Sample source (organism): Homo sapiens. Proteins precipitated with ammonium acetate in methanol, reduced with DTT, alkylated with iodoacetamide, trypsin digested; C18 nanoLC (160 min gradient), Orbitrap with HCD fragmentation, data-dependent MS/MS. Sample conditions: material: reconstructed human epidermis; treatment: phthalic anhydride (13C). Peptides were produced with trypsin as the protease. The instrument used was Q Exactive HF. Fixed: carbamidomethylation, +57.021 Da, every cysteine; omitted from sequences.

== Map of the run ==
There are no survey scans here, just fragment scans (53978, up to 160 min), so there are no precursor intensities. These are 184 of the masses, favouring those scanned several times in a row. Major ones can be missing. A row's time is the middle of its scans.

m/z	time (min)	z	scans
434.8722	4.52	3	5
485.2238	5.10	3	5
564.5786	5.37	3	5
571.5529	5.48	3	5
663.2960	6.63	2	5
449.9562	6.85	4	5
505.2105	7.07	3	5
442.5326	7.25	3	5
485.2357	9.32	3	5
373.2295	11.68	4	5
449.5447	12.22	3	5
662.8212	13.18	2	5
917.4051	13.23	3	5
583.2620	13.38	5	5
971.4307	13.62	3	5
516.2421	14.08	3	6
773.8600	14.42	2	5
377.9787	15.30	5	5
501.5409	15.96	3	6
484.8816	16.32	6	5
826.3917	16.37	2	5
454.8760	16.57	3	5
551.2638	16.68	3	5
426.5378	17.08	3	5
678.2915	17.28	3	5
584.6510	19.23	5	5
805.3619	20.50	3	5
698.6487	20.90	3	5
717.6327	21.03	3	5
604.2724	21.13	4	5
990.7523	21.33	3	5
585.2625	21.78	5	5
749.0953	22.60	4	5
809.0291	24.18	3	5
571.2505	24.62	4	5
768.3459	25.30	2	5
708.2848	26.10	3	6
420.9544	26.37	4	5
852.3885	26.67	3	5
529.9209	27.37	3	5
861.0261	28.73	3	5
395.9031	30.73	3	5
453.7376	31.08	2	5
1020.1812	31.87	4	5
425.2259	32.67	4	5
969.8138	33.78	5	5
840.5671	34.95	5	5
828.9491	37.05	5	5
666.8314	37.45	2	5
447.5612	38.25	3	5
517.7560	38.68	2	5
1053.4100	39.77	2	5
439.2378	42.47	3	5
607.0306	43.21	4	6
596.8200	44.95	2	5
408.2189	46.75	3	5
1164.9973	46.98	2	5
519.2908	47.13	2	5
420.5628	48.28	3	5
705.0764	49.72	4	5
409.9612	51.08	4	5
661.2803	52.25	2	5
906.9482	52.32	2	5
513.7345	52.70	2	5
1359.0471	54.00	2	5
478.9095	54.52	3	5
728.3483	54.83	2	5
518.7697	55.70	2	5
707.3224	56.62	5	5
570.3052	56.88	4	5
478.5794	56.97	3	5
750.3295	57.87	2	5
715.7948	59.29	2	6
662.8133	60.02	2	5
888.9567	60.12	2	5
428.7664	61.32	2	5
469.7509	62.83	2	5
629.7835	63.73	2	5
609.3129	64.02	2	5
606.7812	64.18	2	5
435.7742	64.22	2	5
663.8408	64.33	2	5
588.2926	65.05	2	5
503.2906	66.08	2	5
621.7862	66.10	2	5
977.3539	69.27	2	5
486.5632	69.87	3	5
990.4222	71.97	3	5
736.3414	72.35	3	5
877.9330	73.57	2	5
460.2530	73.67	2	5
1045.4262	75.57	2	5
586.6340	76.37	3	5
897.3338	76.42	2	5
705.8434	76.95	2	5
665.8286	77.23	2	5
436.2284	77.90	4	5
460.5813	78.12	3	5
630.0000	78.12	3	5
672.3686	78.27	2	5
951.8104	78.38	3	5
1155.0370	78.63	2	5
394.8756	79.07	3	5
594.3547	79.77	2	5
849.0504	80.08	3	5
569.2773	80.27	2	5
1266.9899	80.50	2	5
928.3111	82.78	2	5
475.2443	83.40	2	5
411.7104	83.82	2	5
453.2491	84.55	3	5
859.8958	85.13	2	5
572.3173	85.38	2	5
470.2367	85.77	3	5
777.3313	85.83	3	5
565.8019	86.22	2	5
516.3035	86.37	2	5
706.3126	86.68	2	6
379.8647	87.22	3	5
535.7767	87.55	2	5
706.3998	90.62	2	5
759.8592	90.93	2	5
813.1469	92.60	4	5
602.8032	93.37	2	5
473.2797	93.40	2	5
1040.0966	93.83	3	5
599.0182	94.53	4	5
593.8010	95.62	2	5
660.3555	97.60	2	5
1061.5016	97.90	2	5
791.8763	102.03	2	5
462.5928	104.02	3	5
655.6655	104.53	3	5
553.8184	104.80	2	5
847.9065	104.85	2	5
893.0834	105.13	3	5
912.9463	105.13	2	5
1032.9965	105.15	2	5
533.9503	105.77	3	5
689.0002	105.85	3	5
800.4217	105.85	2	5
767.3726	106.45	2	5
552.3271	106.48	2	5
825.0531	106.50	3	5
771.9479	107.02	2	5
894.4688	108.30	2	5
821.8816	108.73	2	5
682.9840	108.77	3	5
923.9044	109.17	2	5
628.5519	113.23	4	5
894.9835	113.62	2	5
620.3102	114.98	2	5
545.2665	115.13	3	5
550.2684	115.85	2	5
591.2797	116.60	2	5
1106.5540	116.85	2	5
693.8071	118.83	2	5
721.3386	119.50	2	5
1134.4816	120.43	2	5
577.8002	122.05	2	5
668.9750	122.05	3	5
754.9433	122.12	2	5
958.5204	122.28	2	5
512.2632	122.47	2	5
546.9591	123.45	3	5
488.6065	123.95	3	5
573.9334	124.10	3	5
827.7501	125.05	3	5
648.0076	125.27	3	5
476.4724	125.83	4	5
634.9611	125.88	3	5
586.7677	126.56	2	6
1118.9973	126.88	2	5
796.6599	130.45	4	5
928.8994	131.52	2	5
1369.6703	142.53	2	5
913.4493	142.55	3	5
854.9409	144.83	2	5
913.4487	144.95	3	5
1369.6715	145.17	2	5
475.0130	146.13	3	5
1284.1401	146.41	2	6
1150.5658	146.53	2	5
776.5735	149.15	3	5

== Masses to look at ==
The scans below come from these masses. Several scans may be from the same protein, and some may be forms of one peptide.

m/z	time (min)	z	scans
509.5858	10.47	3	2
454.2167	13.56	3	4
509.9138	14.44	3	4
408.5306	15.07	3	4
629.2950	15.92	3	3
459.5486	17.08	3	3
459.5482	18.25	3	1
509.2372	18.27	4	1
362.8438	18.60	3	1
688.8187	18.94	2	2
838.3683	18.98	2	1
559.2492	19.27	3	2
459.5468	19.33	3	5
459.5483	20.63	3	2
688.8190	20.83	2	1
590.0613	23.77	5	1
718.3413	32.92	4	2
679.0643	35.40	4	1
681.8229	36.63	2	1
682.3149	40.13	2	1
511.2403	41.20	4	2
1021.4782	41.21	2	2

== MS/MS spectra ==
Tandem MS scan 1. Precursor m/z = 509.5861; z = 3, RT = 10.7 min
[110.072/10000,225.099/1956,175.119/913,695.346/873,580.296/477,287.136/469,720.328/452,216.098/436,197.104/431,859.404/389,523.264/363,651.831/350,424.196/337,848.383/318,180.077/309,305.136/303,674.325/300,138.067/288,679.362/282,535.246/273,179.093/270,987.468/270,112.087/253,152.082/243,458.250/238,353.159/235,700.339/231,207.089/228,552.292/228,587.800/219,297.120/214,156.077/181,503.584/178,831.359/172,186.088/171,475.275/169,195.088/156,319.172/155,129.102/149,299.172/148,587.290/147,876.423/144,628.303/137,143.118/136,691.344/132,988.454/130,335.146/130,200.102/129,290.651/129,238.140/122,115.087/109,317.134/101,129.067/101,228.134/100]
Putative peptide: HSQAVQGQSEGSRR - almost certain, 99%
Peak identities: [(175.119, "y1"), (475.275, "y4"), (238.140, "y4++"), (691.344, "y6"), (876.423, "y8"), (587.800, "y11++"), (651.831, "y12++"), (695.346, "y13++"), (225.099, "b2"), (353.159, "b3"), (424.196, "b4"), (523.264, "b5"), (458.250, "y4-NH3"), (587.290, "y5-NH3"), (674.325, "y6-NH3"), (859.404, "y8-NH3"), (987.468, "y9-NH3"), (207.089, "b2-H2O"), (335.146, "b3-H2O"), (197.104, "a2"), (503.584, "precursor-H2O+++"), (186.088, "int QG"), (200.102, "int QA"), (216.098, "int SQ"), (228.134, "int VQ"), (287.136, "int SQA"), (299.172, "int QAV"), (110.072, "immonium H"), (112.087, "immonium R-NH3")]

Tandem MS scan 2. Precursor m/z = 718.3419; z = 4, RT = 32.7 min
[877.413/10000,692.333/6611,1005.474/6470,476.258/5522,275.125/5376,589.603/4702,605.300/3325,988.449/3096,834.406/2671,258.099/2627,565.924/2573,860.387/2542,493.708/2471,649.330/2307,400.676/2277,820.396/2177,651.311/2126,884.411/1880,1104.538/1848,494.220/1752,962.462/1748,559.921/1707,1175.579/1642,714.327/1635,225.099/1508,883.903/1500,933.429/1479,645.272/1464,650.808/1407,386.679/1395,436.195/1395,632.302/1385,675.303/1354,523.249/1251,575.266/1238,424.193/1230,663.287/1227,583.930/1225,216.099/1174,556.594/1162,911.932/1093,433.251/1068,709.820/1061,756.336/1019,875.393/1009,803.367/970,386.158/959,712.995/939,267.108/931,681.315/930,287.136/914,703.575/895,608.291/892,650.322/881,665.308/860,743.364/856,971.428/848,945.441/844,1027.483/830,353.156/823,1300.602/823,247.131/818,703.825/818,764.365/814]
Putative peptide: HHEASTHADISRHSQAVQGQ(+0.98)SEGSRR at M+1 - highly likely, 85% or something unlisted - less likely, 15%
Peak identities: [(820.396, "y7"), (877.413, "y8"), (1005.474, "y9"), (1104.538, "y10"), (1175.579, "y11"), (764.365, "y14++"), (275.125, "b2"), (663.287, "b6"), (400.676, "b7++"), (436.195, "b8++"), (493.708, "b9++"), (803.367, "y7-NH3"), (860.387, "y8-NH3"), (988.449, "y9-NH3"), (386.158, "b3-H2O"), (645.272, "b6-H2O"), (247.131, "a2"), (287.136, "int SQA"), (353.156, "int HSQ"), (424.193, "int HSQA")]

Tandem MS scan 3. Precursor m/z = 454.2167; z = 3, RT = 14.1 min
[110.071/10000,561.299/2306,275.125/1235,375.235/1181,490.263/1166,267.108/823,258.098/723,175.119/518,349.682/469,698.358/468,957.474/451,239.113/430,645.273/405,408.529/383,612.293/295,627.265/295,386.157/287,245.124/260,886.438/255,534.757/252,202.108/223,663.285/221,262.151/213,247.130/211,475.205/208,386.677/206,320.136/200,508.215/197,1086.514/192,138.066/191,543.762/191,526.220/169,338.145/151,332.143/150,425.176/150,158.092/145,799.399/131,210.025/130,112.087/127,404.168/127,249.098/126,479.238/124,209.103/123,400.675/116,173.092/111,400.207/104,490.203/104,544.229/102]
Putative peptide: HHEASTHADISR - almost certain, 99%
Peak identities: [(175.119, "y1"), (262.151, "y2"), (375.235, "y3"), (490.263, "y4"), (561.299, "y5"), (698.358, "y6"), (349.682, "y6++"), (799.399, "y7"), (400.207, "y7++"), (886.438, "y8"), (957.474, "y9"), (479.238, "y9++"), (1086.514, "y10"), (543.762, "y10++"), (612.293, "y11++"), (408.529, "y11+++"), (275.125, "b2"), (138.066, "b2++"), (404.168, "b3"), (475.205, "b4"), (663.285, "b6"), (332.143, "b6++"), (400.675, "b7++"), (158.092, "y1-NH3"), (245.124, "y2-NH3"), (534.757, "y10-H2O++"), (386.157, "b3-H2O"), (544.229, "b5-H2O"), (645.273, "b6-H2O"), (247.130, "a2"), (209.103, "int HA"), (239.113, "int TH"), (249.098, "int HE-H2O"), (267.108, "int HE"), (320.136, "int HEA-H2O"), (338.145, "int HEA"), (425.176, "int HEAS"), (110.071, "immonium H"), (112.087, "immonium R-NH3")]

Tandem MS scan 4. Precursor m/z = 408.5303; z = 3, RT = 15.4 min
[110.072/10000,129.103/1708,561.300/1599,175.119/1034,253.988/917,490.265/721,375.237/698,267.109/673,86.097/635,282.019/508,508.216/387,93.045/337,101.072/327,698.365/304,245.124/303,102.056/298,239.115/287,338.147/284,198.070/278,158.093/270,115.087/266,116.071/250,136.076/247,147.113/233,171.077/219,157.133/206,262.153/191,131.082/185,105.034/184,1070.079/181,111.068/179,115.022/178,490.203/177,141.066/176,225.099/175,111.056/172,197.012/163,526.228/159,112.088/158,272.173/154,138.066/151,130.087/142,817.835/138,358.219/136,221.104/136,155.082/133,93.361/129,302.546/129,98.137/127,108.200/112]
Against scan 3, the neutral mass is about 137.06 Da lighter. The peaks in common include scan 3's y1, y2, y3, y4, y5 and y6. Shifted by that mass: scan 3's b3 to 267.109 (b2 here), b4 to 338.147 (b3 here), b6 to 526.228 (b5 here).
Putative peptide: HEASTHADISR - almost certain, 99%
Peak identities: [(175.119, "y1"), (262.153, "y2"), (375.237, "y3"), (490.265, "y4"), (561.300, "y5"), (698.365, "y6"), (267.109, "b2"), (338.147, "b3"), (526.228, "b5"), (158.093, "y1-NH3"), (245.124, "y2-NH3"), (508.216, "b5-H2O"), (239.115, "a2"), (86.097, "immonium L/I"), (102.056, "immonium E"), (110.072, "immonium H"), (112.088, "immonium R-NH3")]

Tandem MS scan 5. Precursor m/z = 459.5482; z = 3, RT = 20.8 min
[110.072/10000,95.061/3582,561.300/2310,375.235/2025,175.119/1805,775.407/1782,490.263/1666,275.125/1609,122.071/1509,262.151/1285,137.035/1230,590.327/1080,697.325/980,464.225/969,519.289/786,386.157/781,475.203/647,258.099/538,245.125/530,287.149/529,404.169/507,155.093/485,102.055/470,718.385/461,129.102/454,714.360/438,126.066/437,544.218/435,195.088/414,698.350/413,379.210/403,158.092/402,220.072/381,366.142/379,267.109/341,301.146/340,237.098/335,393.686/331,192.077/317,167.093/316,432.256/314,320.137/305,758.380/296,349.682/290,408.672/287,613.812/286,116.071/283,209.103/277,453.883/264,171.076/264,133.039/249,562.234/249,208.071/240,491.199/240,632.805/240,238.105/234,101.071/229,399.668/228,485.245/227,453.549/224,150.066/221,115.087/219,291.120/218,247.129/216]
Relative to scan 3, this peptide measures about 15.99 Da heavier. The peaks in common include scan 3's b2, b3, b4, y1, y2, y3, y4 and y5. Moved by the same mass, divided by the ion's charge: scan 3's b7++ to 408.672, y6 to 714.360.
Putative peptide: HHEASTH(+15.99)ADISR - more likely than not, 65% or something unlisted - less likely, 35%
Peak identities: [(175.119, "y1"), (262.151, "y2"), (375.235, "y3"), (490.263, "y4"), (561.300, "y5"), (714.360, "y6"), (275.125, "b2"), (404.169, "b3"), (475.203, "b4"), (238.105, "b4++"), (562.234, "b5"), (408.672, "b7++"), (158.092, "y1-NH3"), (245.125, "y2-NH3"), (697.325, "y6-NH3"), (386.157, "b3-H2O"), (544.218, "b5-H2O"), (399.668, "b7-H2O++"), (247.129, "a2"), (453.549, "precursor-H2O+++"), (267.109, "int HE"), (102.055, "immonium E"), (110.072, "immonium H"), (453.883, "precursor-H2O+++ 13C")]

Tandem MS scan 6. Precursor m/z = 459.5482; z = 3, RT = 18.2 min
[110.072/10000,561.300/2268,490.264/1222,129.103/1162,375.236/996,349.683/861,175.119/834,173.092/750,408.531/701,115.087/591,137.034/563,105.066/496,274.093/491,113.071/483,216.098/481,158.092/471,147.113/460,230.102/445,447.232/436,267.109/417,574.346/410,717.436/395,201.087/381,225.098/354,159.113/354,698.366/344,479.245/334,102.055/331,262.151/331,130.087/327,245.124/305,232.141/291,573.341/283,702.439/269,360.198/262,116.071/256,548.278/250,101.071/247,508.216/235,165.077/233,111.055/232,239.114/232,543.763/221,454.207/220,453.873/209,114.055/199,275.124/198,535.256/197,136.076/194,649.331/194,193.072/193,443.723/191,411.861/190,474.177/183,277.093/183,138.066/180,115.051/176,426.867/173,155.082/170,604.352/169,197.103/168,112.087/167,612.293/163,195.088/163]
Against scan 3, the neutral mass is about 15.99 Da heavier. The peaks in common include scan 3's y4, y5, y6, y6++, y9++, y10++, y11++ and y11+++.
Putative peptide: H(+15.99)HEASTHADISR - about even, 55% or HH(+15.99)EASTHADISR - less likely, 15% or something unlisted - less likely, 30%
Localization is not certain.
Peak identities under the best match: [(175.119, "y1"), (262.151, "y2"), (375.236, "y3"), (490.264, "y4"), (561.300, "y5"), (698.366, "y6"), (349.683, "y6++"), (443.723, "y8++"), (479.245, "y9++"), (543.763, "y10++"), (612.293, "y11++"), (408.531, "y11+++"), (158.092, "y1-NH3"), (245.124, "y2-NH3"), (535.256, "y10-NH3++"), (453.873, "precursor-NH3+++"), (173.092, "int EA-CO"), (201.087, "int EA"), (239.114, "int TH"), (267.109, "int HE"), (102.055, "immonium E"), (110.072, "immonium H"), (112.087, "immonium R-NH3"), (454.207, "precursor-NH3+++ 13C")]

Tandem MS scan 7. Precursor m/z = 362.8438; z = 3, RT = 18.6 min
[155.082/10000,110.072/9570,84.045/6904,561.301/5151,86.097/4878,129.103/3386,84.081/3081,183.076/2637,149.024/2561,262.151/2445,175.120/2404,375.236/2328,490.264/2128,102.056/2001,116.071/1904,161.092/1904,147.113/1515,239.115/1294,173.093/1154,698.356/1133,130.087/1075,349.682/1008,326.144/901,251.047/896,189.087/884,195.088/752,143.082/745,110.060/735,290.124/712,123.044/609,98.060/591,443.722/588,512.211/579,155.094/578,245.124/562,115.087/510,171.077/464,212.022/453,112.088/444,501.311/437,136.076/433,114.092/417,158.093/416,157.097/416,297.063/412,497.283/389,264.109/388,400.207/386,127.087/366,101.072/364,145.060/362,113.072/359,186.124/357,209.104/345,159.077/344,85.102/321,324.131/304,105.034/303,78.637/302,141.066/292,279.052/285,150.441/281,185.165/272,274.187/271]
Against scan 4, the neutral mass is about 137.06 Da lighter. Recurring here: that scan's y1, y2, y3, y4, y5 and y6.
Putative peptide: EASTHADISR - almost certain, 99%
Peak identities: [(175.120, "y1"), (262.151, "y2"), (375.236, "y3"), (490.264, "y4"), (561.301, "y5"), (698.356, "y6"), (349.682, "y6++"), (400.207, "y7++"), (443.722, "y8++"), (158.093, "y1-NH3"), (245.124, "y2-NH3"), (183.076, "b2-H2O"), (102.056, "a1"), (173.093, "a2"), (141.066, "int AS-H2O"), (159.077, "int AS"), (161.092, "int ST-CO"), (171.077, "int ST-H2O"), (189.087, "int ST"), (209.104, "int HA"), (239.115, "int TH"), (324.131, "int HAD"), (326.144, "int STH"), (84.045, "immonium E-H2O"), (86.097, "immonium L/I"), (110.072, "immonium H"), (112.088, "immonium R-NH3")]

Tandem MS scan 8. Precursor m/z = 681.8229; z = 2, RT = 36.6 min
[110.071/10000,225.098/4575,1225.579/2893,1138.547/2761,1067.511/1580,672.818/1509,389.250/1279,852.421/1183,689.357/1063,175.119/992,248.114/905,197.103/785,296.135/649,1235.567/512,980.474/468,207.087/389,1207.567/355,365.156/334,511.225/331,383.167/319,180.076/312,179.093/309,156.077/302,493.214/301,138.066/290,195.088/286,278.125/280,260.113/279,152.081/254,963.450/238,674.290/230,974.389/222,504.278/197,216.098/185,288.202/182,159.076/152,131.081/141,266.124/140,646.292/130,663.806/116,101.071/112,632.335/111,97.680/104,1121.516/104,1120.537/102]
Putative peptide: HSASQYGQDTIR - almost certain, 99%
Peak identities: [(175.119, "y1"), (288.202, "y2"), (389.250, "y3"), (504.278, "y4"), (632.335, "y5"), (689.357, "y6"), (852.421, "y7"), (980.474, "y8"), (1067.511, "y9"), (1138.547, "y10"), (1225.579, "y11"), (225.098, "b2"), (296.135, "b3"), (383.167, "b4"), (511.225, "b5"), (674.290, "b6"), (974.389, "b9"), (963.450, "y8-NH3"), (1120.537, "y10-H2O"), (1121.516, "y10-NH3"), (1207.567, "y11-H2O"), (207.087, "b2-H2O"), (278.125, "b3-H2O"), (365.156, "b4-H2O"), (493.214, "b5-H2O"), (197.103, "a2"), (646.292, "a6"), (672.818, "precursor-H2O++"), (131.081, "int SA-CO"), (159.076, "int SA"), (216.098, "int SQ"), (101.071, "immonium Q"), (110.071, "immonium H")]

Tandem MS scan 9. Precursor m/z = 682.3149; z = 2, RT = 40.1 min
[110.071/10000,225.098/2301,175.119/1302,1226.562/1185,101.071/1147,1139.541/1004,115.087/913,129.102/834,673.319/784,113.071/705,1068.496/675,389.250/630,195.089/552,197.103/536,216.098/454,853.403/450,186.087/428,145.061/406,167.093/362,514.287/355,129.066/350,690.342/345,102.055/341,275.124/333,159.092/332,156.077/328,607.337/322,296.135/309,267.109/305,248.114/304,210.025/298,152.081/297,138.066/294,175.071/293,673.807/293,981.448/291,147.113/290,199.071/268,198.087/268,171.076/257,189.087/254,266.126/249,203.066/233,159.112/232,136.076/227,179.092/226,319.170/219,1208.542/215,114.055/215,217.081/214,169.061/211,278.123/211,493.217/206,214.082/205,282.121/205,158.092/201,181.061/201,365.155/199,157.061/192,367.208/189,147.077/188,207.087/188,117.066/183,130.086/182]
Against scan 8, the neutral mass is about 0.98 Da heavier. The peaks in common include scan 8's b2, b3, y1 and y3. Moved by the same mass: that scan's y6 to 690.342, y7 to 853.403, y9 to 1068.496, y10 to 1139.541, y11 to 1226.562.
Putative peptide: HSASQYGQ(+0.98)DTIR - highly likely, 95%
Peak identities: [(175.119, "y1"), (389.250, "y3"), (690.342, "y6"), (853.403, "y7"), (1068.496, "y9"), (1139.541, "y10"), (1226.562, "y11"), (225.098, "b2"), (296.135, "b3"), (158.092, "y1-NH3"), (207.087, "b2-H2O"), (278.123, "b3-H2O"), (365.155, "b4-H2O"), (493.217, "b5-H2O"), (197.103, "a2"), (673.807, "precursor-NH3++"), (189.087, "int DT-CO"), (198.087, "int SQ-H2O"), (199.071, "int DT-H2O"), (216.098, "int SQ"), (217.081, "int DT"), (101.071, "immonium Q"), (110.071, "immonium H"), (136.076, "immonium Y")]

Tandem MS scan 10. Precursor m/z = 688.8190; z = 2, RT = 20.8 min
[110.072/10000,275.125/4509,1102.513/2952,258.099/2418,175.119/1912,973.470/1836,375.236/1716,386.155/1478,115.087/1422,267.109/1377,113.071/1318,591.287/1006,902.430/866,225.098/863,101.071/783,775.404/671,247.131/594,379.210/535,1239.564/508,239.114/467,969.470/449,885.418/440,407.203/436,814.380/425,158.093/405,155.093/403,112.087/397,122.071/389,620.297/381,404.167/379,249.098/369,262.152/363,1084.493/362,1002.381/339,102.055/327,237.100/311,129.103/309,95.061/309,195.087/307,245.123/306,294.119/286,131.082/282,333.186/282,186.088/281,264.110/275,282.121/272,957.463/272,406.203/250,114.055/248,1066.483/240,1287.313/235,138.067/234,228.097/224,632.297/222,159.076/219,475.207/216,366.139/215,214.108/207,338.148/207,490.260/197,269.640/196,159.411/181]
Against scan 3, this peptide measures about 16.00 Da heavier. Shared peaks include that scan's b2, b3, b4, y1, y2, y3 and y4. Moved by the same mass, divided by the ion's charge: that scan's y8 to 902.430, y9 to 973.470, y10 to 1102.513, y11++ to 620.297.
Putative peptide: HHEASTH(+15.99)ADISR - more likely than not, 70% or something unlisted - less likely, 30%
Peak identities: [(175.119, "y1"), (262.152, "y2"), (375.236, "y3"), (490.260, "y4"), (902.430, "y8"), (973.470, "y9"), (1102.513, "y10"), (1239.564, "y11"), (620.297, "y11++"), (275.125, "b2"), (404.167, "b3"), (475.207, "b4"), (158.093, "y1-NH3"), (245.123, "y2-NH3"), (1084.493, "y10-H2O"), (386.155, "b3-H2O"), (247.131, "a2"), (131.082, "int AS-CO"), (159.076, "int AS"), (225.098, "int H(+15.99)A"), (239.114, "int HE-CO"), (249.098, "int HE-H2O"), (267.109, "int HE"), (338.148, "int HEA"), (102.055, "immonium E"), (110.072, "immonium H"), (112.087, "immonium R-NH3")]

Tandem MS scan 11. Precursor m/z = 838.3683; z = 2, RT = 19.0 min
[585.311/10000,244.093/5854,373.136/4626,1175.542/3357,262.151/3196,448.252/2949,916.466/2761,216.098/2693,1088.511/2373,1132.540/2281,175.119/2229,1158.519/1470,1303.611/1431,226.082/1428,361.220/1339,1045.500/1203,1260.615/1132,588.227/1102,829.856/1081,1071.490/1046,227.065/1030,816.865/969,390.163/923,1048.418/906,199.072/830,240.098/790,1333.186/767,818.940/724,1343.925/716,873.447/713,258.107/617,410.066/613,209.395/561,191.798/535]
Putative peptide: NEEQSGDSSR(+0.98)HSVSR - highly likely, 90%
Peak identities: [(175.119, "y1"), (262.151, "y2"), (361.220, "y3"), (448.252, "y4"), (585.311, "y5"), (916.466, "y8"), (1088.511, "y10"), (1175.542, "y11"), (1303.611, "y12"), (244.093, "b2"), (373.136, "b3"), (588.227, "b5"), (1071.490, "y10-NH3"), (1158.519, "y11-NH3"), (226.082, "b2-H2O"), (227.065, "b2-NH3"), (216.098, "a2"), (829.856, "precursor-NH3++"), (240.098, "int EQ-H2O"), (258.107, "int EQ")]

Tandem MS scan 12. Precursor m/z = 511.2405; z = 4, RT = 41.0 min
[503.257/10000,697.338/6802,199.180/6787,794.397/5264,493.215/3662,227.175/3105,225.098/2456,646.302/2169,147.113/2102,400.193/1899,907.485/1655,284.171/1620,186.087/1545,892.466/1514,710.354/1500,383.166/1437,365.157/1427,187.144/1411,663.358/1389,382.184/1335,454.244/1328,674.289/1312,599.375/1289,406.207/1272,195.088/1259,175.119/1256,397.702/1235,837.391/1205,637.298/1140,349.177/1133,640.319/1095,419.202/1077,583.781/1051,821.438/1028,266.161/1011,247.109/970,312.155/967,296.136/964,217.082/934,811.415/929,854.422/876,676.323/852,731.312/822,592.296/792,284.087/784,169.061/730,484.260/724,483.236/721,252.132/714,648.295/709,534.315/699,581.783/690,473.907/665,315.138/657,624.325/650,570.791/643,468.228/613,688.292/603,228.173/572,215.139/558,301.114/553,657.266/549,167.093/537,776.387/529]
Relative to scan 9, the neutral mass is about 678.32 Da heavier. The peaks in common include that scan's b2, b3 and y1.
Putative peptide: HSASQYGQDTIR(+0.98)GHPGSSR - highly likely, 90%
Peak identities: [(175.119, "y1"), (406.207, "y4"), (503.257, "y5"), (252.132, "y5++"), (640.319, "y6"), (697.338, "y7"), (854.422, "y8"), (484.260, "y9++"), (592.296, "y11++"), (225.098, "b2"), (296.136, "b3"), (383.166, "b4"), (674.289, "b6"), (731.312, "b7"), (837.391, "y8-NH3"), (419.202, "y8-NH3++"), (583.781, "y11-NH3++"), (676.323, "y13-NH3++"), (365.157, "b4-H2O"), (493.215, "b5-H2O"), (247.109, "b5-H2O++"), (657.266, "b6-NH3"), (167.093, "int GH-CO"), (186.087, "int GQ"), (187.144, "int TI-CO"), (195.088, "int GH"), (215.139, "int TI"), (217.082, "int DT"), (301.114, "int GQD")]

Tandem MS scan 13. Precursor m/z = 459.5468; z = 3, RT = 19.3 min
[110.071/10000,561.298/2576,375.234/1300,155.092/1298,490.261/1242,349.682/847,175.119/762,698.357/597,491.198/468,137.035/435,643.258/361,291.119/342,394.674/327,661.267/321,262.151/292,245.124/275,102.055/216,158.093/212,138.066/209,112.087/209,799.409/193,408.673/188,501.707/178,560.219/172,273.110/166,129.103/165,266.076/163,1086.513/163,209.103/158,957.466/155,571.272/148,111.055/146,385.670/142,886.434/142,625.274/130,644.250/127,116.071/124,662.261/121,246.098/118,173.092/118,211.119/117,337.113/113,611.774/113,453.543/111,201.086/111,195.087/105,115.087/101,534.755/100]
Putative peptide: HH(+15.99)EASTHADISR - about even, 45% or H(+15.99)HEASTHADISR - less likely, 25% or something unlisted - less likely, 30%
Localization is not certain.
Peak identities under the best match: [(175.119, "y1"), (262.151, "y2"), (375.234, "y3"), (490.261, "y4"), (561.298, "y5"), (698.357, "y6"), (349.682, "y6++"), (799.409, "y7"), (886.434, "y8"), (957.466, "y9"), (1086.513, "y10"), (291.119, "b2"), (491.198, "b4"), (408.673, "b7++"), (501.707, "b9++"), (158.093, "y1-NH3"), (245.124, "y2-NH3"), (534.755, "y10-H2O++"), (611.774, "y11-NH3++"), (273.110, "b2-H2O"), (560.219, "b5-H2O"), (661.267, "b6-H2O"), (453.543, "precursor-H2O+++"), (173.092, "int EA-CO"), (201.086, "int EA"), (209.103, "int HA"), (102.055, "immonium E"), (110.071, "immonium H"), (112.087, "immonium R-NH3")]

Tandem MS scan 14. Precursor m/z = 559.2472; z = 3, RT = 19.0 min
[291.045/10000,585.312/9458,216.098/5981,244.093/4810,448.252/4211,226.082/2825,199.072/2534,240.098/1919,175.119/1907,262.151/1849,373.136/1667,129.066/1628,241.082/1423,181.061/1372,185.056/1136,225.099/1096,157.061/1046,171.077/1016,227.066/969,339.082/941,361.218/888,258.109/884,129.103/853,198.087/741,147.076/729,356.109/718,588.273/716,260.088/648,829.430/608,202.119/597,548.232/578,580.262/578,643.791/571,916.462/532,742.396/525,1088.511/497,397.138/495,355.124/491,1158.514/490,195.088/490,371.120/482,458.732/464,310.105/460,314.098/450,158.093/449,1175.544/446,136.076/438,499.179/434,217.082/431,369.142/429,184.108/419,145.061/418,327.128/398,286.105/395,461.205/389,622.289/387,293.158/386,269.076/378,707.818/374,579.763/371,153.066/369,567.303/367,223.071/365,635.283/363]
Same neutral mass as scan 11, in a different charge state and at about the same time. Shared peaks include that scan's y1, y2, y3, y4, y5, y8, y10 and y11.
Putative peptide: NEEQSGDSSR(+0.98)HSVSR - highly likely, 90%
Peak identities: [(175.119, "y1"), (262.151, "y2"), (361.218, "y3"), (448.252, "y4"), (585.312, "y5"), (293.158, "y5++"), (742.396, "y6"), (829.430, "y7"), (916.462, "y8"), (458.732, "y8++"), (1088.511, "y10"), (1175.544, "y11"), (588.273, "y11++"), (244.093, "b2"), (373.136, "b3"), (158.093, "y1-NH3"), (567.303, "y5-H2O"), (1158.514, "y11-NH3"), (579.763, "y11-NH3++"), (643.791, "y12-NH3++"), (707.818, "y13-H2O++"), (226.082, "b2-H2O"), (227.066, "b2-NH3"), (355.124, "b3-H2O"), (356.109, "b3-NH3"), (216.098, "a2"), (145.061, "int SG"), (225.099, "int HS"), (240.098, "int EQ-H2O"), (258.109, "int EQ"), (260.088, "int SGD")]

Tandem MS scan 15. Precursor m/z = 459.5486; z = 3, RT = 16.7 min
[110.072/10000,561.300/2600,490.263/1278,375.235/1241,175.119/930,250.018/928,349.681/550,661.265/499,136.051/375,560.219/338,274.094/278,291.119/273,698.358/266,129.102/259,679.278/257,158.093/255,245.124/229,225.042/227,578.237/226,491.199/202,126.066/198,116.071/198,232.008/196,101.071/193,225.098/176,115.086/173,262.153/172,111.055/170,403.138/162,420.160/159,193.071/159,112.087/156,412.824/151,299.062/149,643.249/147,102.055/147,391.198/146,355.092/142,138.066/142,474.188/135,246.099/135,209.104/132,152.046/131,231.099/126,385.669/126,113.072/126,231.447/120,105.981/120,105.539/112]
Putative peptide: HH(+15.99)EASTHADISR - about even, 45% or H(+15.99)HEASTHADISR - less likely, 25% or something unlisted - less likely, 30%
Localization is not certain.
Peak identities under the best match: [(175.119, "y1"), (262.153, "y2"), (375.235, "y3"), (490.263, "y4"), (561.300, "y5"), (698.358, "y6"), (349.681, "y6++"), (291.119, "b2"), (420.160, "b3"), (491.199, "b4"), (246.099, "b4++"), (578.237, "b5"), (679.278, "b6"), (158.093, "y1-NH3"), (245.124, "y2-NH3"), (391.198, "y7-H2O++"), (560.219, "b5-H2O"), (661.265, "b6-H2O"), (209.104, "int HA"), (102.055, "immonium E"), (110.072, "immonium H"), (112.087, "immonium R-NH3")]

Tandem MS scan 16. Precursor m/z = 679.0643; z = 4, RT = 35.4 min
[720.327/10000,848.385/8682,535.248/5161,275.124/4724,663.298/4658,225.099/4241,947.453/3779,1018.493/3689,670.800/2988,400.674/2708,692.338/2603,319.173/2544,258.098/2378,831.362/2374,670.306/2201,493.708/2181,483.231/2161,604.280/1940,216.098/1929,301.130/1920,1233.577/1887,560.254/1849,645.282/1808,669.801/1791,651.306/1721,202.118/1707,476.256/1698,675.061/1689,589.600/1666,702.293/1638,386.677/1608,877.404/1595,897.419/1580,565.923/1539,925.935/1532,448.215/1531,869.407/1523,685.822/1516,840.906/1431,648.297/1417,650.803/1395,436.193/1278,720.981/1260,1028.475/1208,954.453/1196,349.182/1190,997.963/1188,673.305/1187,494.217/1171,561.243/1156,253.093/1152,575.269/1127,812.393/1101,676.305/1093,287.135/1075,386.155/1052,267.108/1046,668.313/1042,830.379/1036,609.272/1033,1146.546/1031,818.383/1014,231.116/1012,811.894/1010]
Putative peptide: HHEASTHADISR(+0.98)HSQAVQGQSEGSR - almost certain, 98%
Peak identities: [(319.173, "y3"), (448.215, "y4"), (535.248, "y5"), (663.298, "y6"), (720.327, "y7"), (848.385, "y8"), (947.453, "y9"), (1018.493, "y10"), (1146.546, "y11"), (1233.577, "y12"), (685.822, "y13++"), (275.124, "b2"), (400.674, "b7++"), (436.193, "b8++"), (493.708, "b9++"), (565.923, "b15+++"), (589.600, "b16+++"), (216.098, "y4-NH3++"), (830.379, "y8-H2O"), (831.362, "y8-NH3"), (386.155, "b3-H2O"), (225.099, "int HS"), (267.108, "int HE"), (287.135, "int SQA")]

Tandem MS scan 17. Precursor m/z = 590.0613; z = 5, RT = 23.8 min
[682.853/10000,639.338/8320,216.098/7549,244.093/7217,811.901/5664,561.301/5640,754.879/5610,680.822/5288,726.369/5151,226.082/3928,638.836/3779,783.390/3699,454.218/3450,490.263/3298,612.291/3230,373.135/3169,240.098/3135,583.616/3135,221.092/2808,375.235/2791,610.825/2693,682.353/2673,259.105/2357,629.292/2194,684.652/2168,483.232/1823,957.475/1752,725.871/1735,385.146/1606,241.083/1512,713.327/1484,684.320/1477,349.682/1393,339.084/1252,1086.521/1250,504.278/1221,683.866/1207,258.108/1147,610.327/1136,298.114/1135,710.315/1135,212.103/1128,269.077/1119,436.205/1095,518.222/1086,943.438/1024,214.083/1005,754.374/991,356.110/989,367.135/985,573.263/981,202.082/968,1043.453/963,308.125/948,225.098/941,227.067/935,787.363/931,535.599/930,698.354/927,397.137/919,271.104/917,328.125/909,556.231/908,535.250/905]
Putative peptide: NEEQ(+0.98)SGDGSRHSGSRHHEASTHADISR at M+1 - about even, 50% or NEEQSGDGSRHSGSRHHEASTHADISR at M+2 - about even, 40%
The extra dalton could be deamidation or an isotope peak.
Peak identities under the best match: [(375.235, "y3"), (490.263, "y4"), (561.301, "y5"), (698.354, "y6"), (349.682, "y6++"), (957.475, "y9"), (1086.521, "y10"), (612.291, "y11++"), (680.822, "y12++"), (454.218, "y12+++"), (244.093, "b2"), (373.135, "b3"), (535.250, "y10-NH3++"), (226.082, "b2-H2O"), (227.067, "b2-NH3"), (356.110, "b3-NH3"), (216.098, "a2")]

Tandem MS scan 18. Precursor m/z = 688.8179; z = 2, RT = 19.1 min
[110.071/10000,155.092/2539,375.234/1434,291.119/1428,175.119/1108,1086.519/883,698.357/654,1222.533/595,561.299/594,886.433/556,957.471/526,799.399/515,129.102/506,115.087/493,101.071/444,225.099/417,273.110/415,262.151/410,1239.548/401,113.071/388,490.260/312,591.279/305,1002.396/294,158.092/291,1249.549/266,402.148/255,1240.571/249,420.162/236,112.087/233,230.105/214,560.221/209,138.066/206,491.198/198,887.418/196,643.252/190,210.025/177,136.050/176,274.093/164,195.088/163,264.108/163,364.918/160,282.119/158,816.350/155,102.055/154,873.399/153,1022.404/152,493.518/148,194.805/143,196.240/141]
Relative to scan 3, the neutral mass is about 15.99 Da heavier. Recurring here: scan 3's y3, y4, y5, y6, y7, y8, y9 and y10. Moved by the same mass: scan 3's b2 to 291.119, b3 to 420.162, b4 to 491.198.
Putative peptide: HH(+15.99)EASTHADISR - more likely than not, 75% or H(+15.99)HEASTHADISR - less likely, 15%
Localization is not certain.
Peak identities under the best match: [(175.119, "y1"), (262.151, "y2"), (375.234, "y3"), (490.260, "y4"), (561.299, "y5"), (698.357, "y6"), (799.399, "y7"), (886.433, "y8"), (957.471, "y9"), (1086.519, "y10"), (1239.548, "y11"), (291.119, "b2"), (420.162, "b3"), (491.198, "b4"), (816.350, "b7"), (1002.396, "b9"), (158.092, "y1-NH3"), (1222.533, "y11-NH3"), (273.110, "b2-H2O"), (402.148, "b3-H2O"), (560.221, "b5-H2O"), (102.055, "immonium E"), (110.071, "immonium H"), (112.087, "immonium R-NH3")]

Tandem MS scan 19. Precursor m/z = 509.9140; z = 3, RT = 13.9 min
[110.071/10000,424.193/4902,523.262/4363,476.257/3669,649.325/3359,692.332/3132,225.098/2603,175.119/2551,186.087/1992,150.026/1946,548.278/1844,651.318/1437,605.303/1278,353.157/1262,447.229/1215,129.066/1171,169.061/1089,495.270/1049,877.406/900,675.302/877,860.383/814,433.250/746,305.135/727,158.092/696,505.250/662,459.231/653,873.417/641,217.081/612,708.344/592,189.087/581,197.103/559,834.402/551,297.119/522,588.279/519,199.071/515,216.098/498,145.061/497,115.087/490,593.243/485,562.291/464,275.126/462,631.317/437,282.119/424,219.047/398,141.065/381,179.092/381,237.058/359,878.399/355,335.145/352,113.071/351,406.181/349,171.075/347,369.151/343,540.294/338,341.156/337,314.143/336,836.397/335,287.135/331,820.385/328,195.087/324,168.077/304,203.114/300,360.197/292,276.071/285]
Relative to scan 1, this peptide measures about 0.98 Da heavier. The peaks in common include that scan's b2, b3, b4, b5 and y1. Moved by the same mass: scan 1's y4 to 476.257, y6 to 692.332, y8 to 877.406.
Putative peptide: HSQAVQGQSEGSR(+0.98)R - highly likely, 85% or something unlisted - less likely, 15%
Peak identities: [(175.119, "y1"), (476.257, "y4"), (605.303, "y5"), (692.332, "y6"), (820.385, "y7"), (877.406, "y8"), (225.098, "b2"), (353.157, "b3"), (424.193, "b4"), (523.262, "b5"), (651.318, "b6"), (708.344, "b7"), (836.397, "b8"), (158.092, "y1-NH3"), (459.231, "y4-NH3"), (588.279, "y5-NH3"), (675.302, "y6-NH3"), (860.383, "y8-NH3"), (335.145, "b3-H2O"), (168.077, "b3-H2O++"), (406.181, "b4-H2O"), (505.250, "b5-H2O"), (197.103, "a2"), (495.270, "a5"), (145.061, "int GS"), (186.087, "int QG"), (189.087, "int SE-CO"), (199.071, "int SE-H2O"), (216.098, "int SQ"), (217.081, "int SE"), (287.135, "int SQA"), (110.071, "immonium H")]

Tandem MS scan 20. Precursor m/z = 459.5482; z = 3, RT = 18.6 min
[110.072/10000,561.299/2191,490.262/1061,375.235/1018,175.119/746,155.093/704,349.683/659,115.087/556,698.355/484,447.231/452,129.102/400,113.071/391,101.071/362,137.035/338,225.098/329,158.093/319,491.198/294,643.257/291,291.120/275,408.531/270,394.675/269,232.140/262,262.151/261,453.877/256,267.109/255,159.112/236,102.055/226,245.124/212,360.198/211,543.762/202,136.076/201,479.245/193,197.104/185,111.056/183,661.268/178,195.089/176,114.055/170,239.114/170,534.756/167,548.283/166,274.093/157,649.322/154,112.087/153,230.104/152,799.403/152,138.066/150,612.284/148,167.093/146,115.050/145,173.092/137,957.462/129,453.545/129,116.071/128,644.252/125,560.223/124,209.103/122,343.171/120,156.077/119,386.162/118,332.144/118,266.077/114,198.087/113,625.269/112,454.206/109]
Putative peptide: H(+15.99)HEASTHADISR - about even, 40% or HH(+15.99)EASTHADISR - less likely, 35% or something unlisted - less likely, 25%
Localization is not certain.
Peak identities under the best match: [(175.119, "y1"), (262.151, "y2"), (375.235, "y3"), (490.262, "y4"), (561.299, "y5"), (698.355, "y6"), (349.683, "y6++"), (799.403, "y7"), (479.245, "y9++"), (543.762, "y10++"), (408.531, "y11+++"), (291.120, "b2"), (491.198, "b4"), (158.093, "y1-NH3"), (245.124, "y2-NH3"), (534.756, "y10-H2O++"), (560.223, "b5-H2O"), (661.268, "b6-H2O"), (453.545, "precursor-H2O+++"), (453.877, "precursor-NH3+++"), (209.103, "int HA"), (239.114, "int TH"), (267.109, "int HE"), (102.055, "immonium E"), (110.072, "immonium H"), (112.087, "immonium R-NH3")]

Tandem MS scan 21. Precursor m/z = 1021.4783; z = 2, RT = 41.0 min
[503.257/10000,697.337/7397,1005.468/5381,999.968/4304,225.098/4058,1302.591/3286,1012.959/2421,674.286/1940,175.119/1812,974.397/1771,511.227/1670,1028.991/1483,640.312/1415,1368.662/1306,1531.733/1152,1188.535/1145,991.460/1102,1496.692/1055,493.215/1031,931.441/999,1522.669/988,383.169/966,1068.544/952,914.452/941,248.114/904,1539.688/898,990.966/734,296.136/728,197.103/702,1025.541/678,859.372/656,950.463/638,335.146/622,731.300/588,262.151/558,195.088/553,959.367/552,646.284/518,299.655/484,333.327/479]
Same neutral mass as scan 12, at another charge and at about the same time. Shared peaks include scan 12's b3, b4, b6, b7, y1, y5, y6 and y7.
Putative peptide: HSASQYGQDTIR(+0.98)GHPGSSR - highly likely, 90%
Peak identities: [(175.119, "y1"), (262.151, "y2"), (503.257, "y5"), (640.312, "y6"), (697.337, "y7"), (1068.544, "y10"), (1368.662, "y13"), (1531.733, "y14"), (225.098, "b2"), (296.136, "b3"), (383.169, "b4"), (511.227, "b5"), (674.286, "b6"), (731.300, "b7"), (859.372, "b8"), (974.397, "b9"), (1188.535, "b11"), (1539.688, "b14"), (493.215, "b5-H2O"), (1522.669, "b14-NH3"), (197.103, "a2"), (1012.959, "precursor-NH3++"), (195.088, "int GH")]

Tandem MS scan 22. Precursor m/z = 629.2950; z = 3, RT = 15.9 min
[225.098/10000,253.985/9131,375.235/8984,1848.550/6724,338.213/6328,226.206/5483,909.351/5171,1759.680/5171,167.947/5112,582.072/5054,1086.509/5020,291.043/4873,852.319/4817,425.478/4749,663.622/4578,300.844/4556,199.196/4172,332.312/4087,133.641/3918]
Putative peptide: HSGSRHHEASTHADISR at M+1 - less likely, 35% or something unlisted - more likely than not, 65%
Peak identities: [(375.235, "y3"), (1086.509, "y10"), (225.098, "b2")]

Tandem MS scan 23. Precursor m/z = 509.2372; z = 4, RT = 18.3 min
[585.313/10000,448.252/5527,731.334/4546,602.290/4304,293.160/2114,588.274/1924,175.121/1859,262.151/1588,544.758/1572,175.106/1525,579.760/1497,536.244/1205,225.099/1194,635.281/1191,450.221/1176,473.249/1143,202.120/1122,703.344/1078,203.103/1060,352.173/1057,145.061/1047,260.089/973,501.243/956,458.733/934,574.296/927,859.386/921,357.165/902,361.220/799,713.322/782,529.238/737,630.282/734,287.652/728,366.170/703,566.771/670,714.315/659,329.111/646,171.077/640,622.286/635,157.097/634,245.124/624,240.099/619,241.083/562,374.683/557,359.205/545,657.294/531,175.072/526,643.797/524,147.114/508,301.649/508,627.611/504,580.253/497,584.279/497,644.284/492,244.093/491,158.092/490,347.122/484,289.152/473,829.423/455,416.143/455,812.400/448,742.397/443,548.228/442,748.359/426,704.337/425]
Relative to scan 11, the neutral mass is about 358.20 Da heavier. Shared peaks include scan 11's y1, y2, y3, y4 and y5. Moved by the same mass: scan 11's b2 to 602.290 (b5 here), b3 to 731.334 (b6 here).
Putative peptide: TTRNEEQSGDSSR(+0.98)HSVSR - highly likely, 90%
Peak identities: [(175.121, "y1"), (262.151, "y2"), (361.220, "y3"), (448.252, "y4"), (585.313, "y5"), (293.160, "y5++"), (742.397, "y6"), (829.423, "y7"), (458.733, "y8++"), (544.758, "y10++"), (588.274, "y11++"), (203.103, "b2"), (359.205, "b3"), (473.249, "b4"), (602.290, "b5"), (301.649, "b5++"), (731.334, "b6"), (366.170, "b6++"), (859.386, "b7"), (158.092, "y1-NH3"), (245.124, "y2-NH3"), (812.400, "y7-NH3"), (450.221, "y8-NH3++"), (536.244, "y10-NH3++"), (579.760, "y11-NH3++"), (643.797, "y12-NH3++"), (584.279, "b5-H2O"), (713.322, "b6-H2O"), (357.165, "b6-H2O++"), (175.106, "a2"), (574.296, "a5"), (145.061, "int SG"), (175.072, "int SS"), (225.099, "int HS"), (244.093, "int NE"), (260.089, "int SGD"), (347.122, "int SGDS"), (501.243, "int TRNE"), (529.238, "int RNEE")]

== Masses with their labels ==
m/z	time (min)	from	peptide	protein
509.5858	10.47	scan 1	HSQAVQGQSEGSRR	FLG
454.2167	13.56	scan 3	HHEASTHADISR	FLG
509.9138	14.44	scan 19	HSQAVQGQSEGSR(+0.98)R	FLG
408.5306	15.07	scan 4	HEASTHADISR	FLG
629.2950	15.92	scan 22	HSGSRHHEASTHADISR at M+1 (only a guess)	FLG, if the peptide is right
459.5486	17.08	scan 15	HH(+15.99)EASTHADISR (only a guess)	FLG, if the peptide is right
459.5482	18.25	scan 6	H(+15.99)HEASTHADISR (uncertain)	FLG, if the peptide is right
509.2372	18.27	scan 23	TTRNEEQSGDSSR(+0.98)HSVSR	FLG
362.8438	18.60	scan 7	EASTHADISR	FLG
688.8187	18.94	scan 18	HH(+15.99)EASTHADISR (site uncertain)	FLG
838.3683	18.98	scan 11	NEEQSGDSSR(+0.98)HSVSR	FLG
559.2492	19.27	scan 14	NEEQSGDSSR(+0.98)HSVSR	FLG
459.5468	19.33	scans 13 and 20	HH(+15.99)EASTHADISR (only a guess)	FLG, if the peptide is right
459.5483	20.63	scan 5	HHEASTH(+15.99)ADISR (uncertain)	FLG, if the peptide is right
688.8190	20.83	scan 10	HHEASTH(+15.99)ADISR (uncertain)	FLG, if the peptide is right
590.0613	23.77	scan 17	NEEQ(+0.98)SGDGSRHSGSRHHEASTHADISR at M+1 (uncertain)	FLG
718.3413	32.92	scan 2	HHEASTHADISRHSQAVQGQ(+0.98)SEGSRR at M+1	FLG
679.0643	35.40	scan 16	HHEASTHADISR(+0.98)HSQAVQGQSEGSR	FLG
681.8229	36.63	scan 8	HSASQYGQDTIR	FLG
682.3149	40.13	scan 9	HSASQYGQ(+0.98)DTIR	FLG
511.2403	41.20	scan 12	HSASQYGQDTIR(+0.98)GHPGSSR	FLG
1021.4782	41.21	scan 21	HSASQYGQDTIR(+0.98)GHPGSSR	FLG

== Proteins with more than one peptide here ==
- Scans 1, 2, 3, 4, 7, 8, 9, 11, 12, 14, 16, 17, 18, 19, 21 and 23: 11 peptides of Filaggrin (FLG, P20930). These scans cover residues 2843-2883, 3100-3118 and 3164-3181 of its 4061 residues. Scans 5, 6, 10, 13, 15, 20 and 22 may belong here too.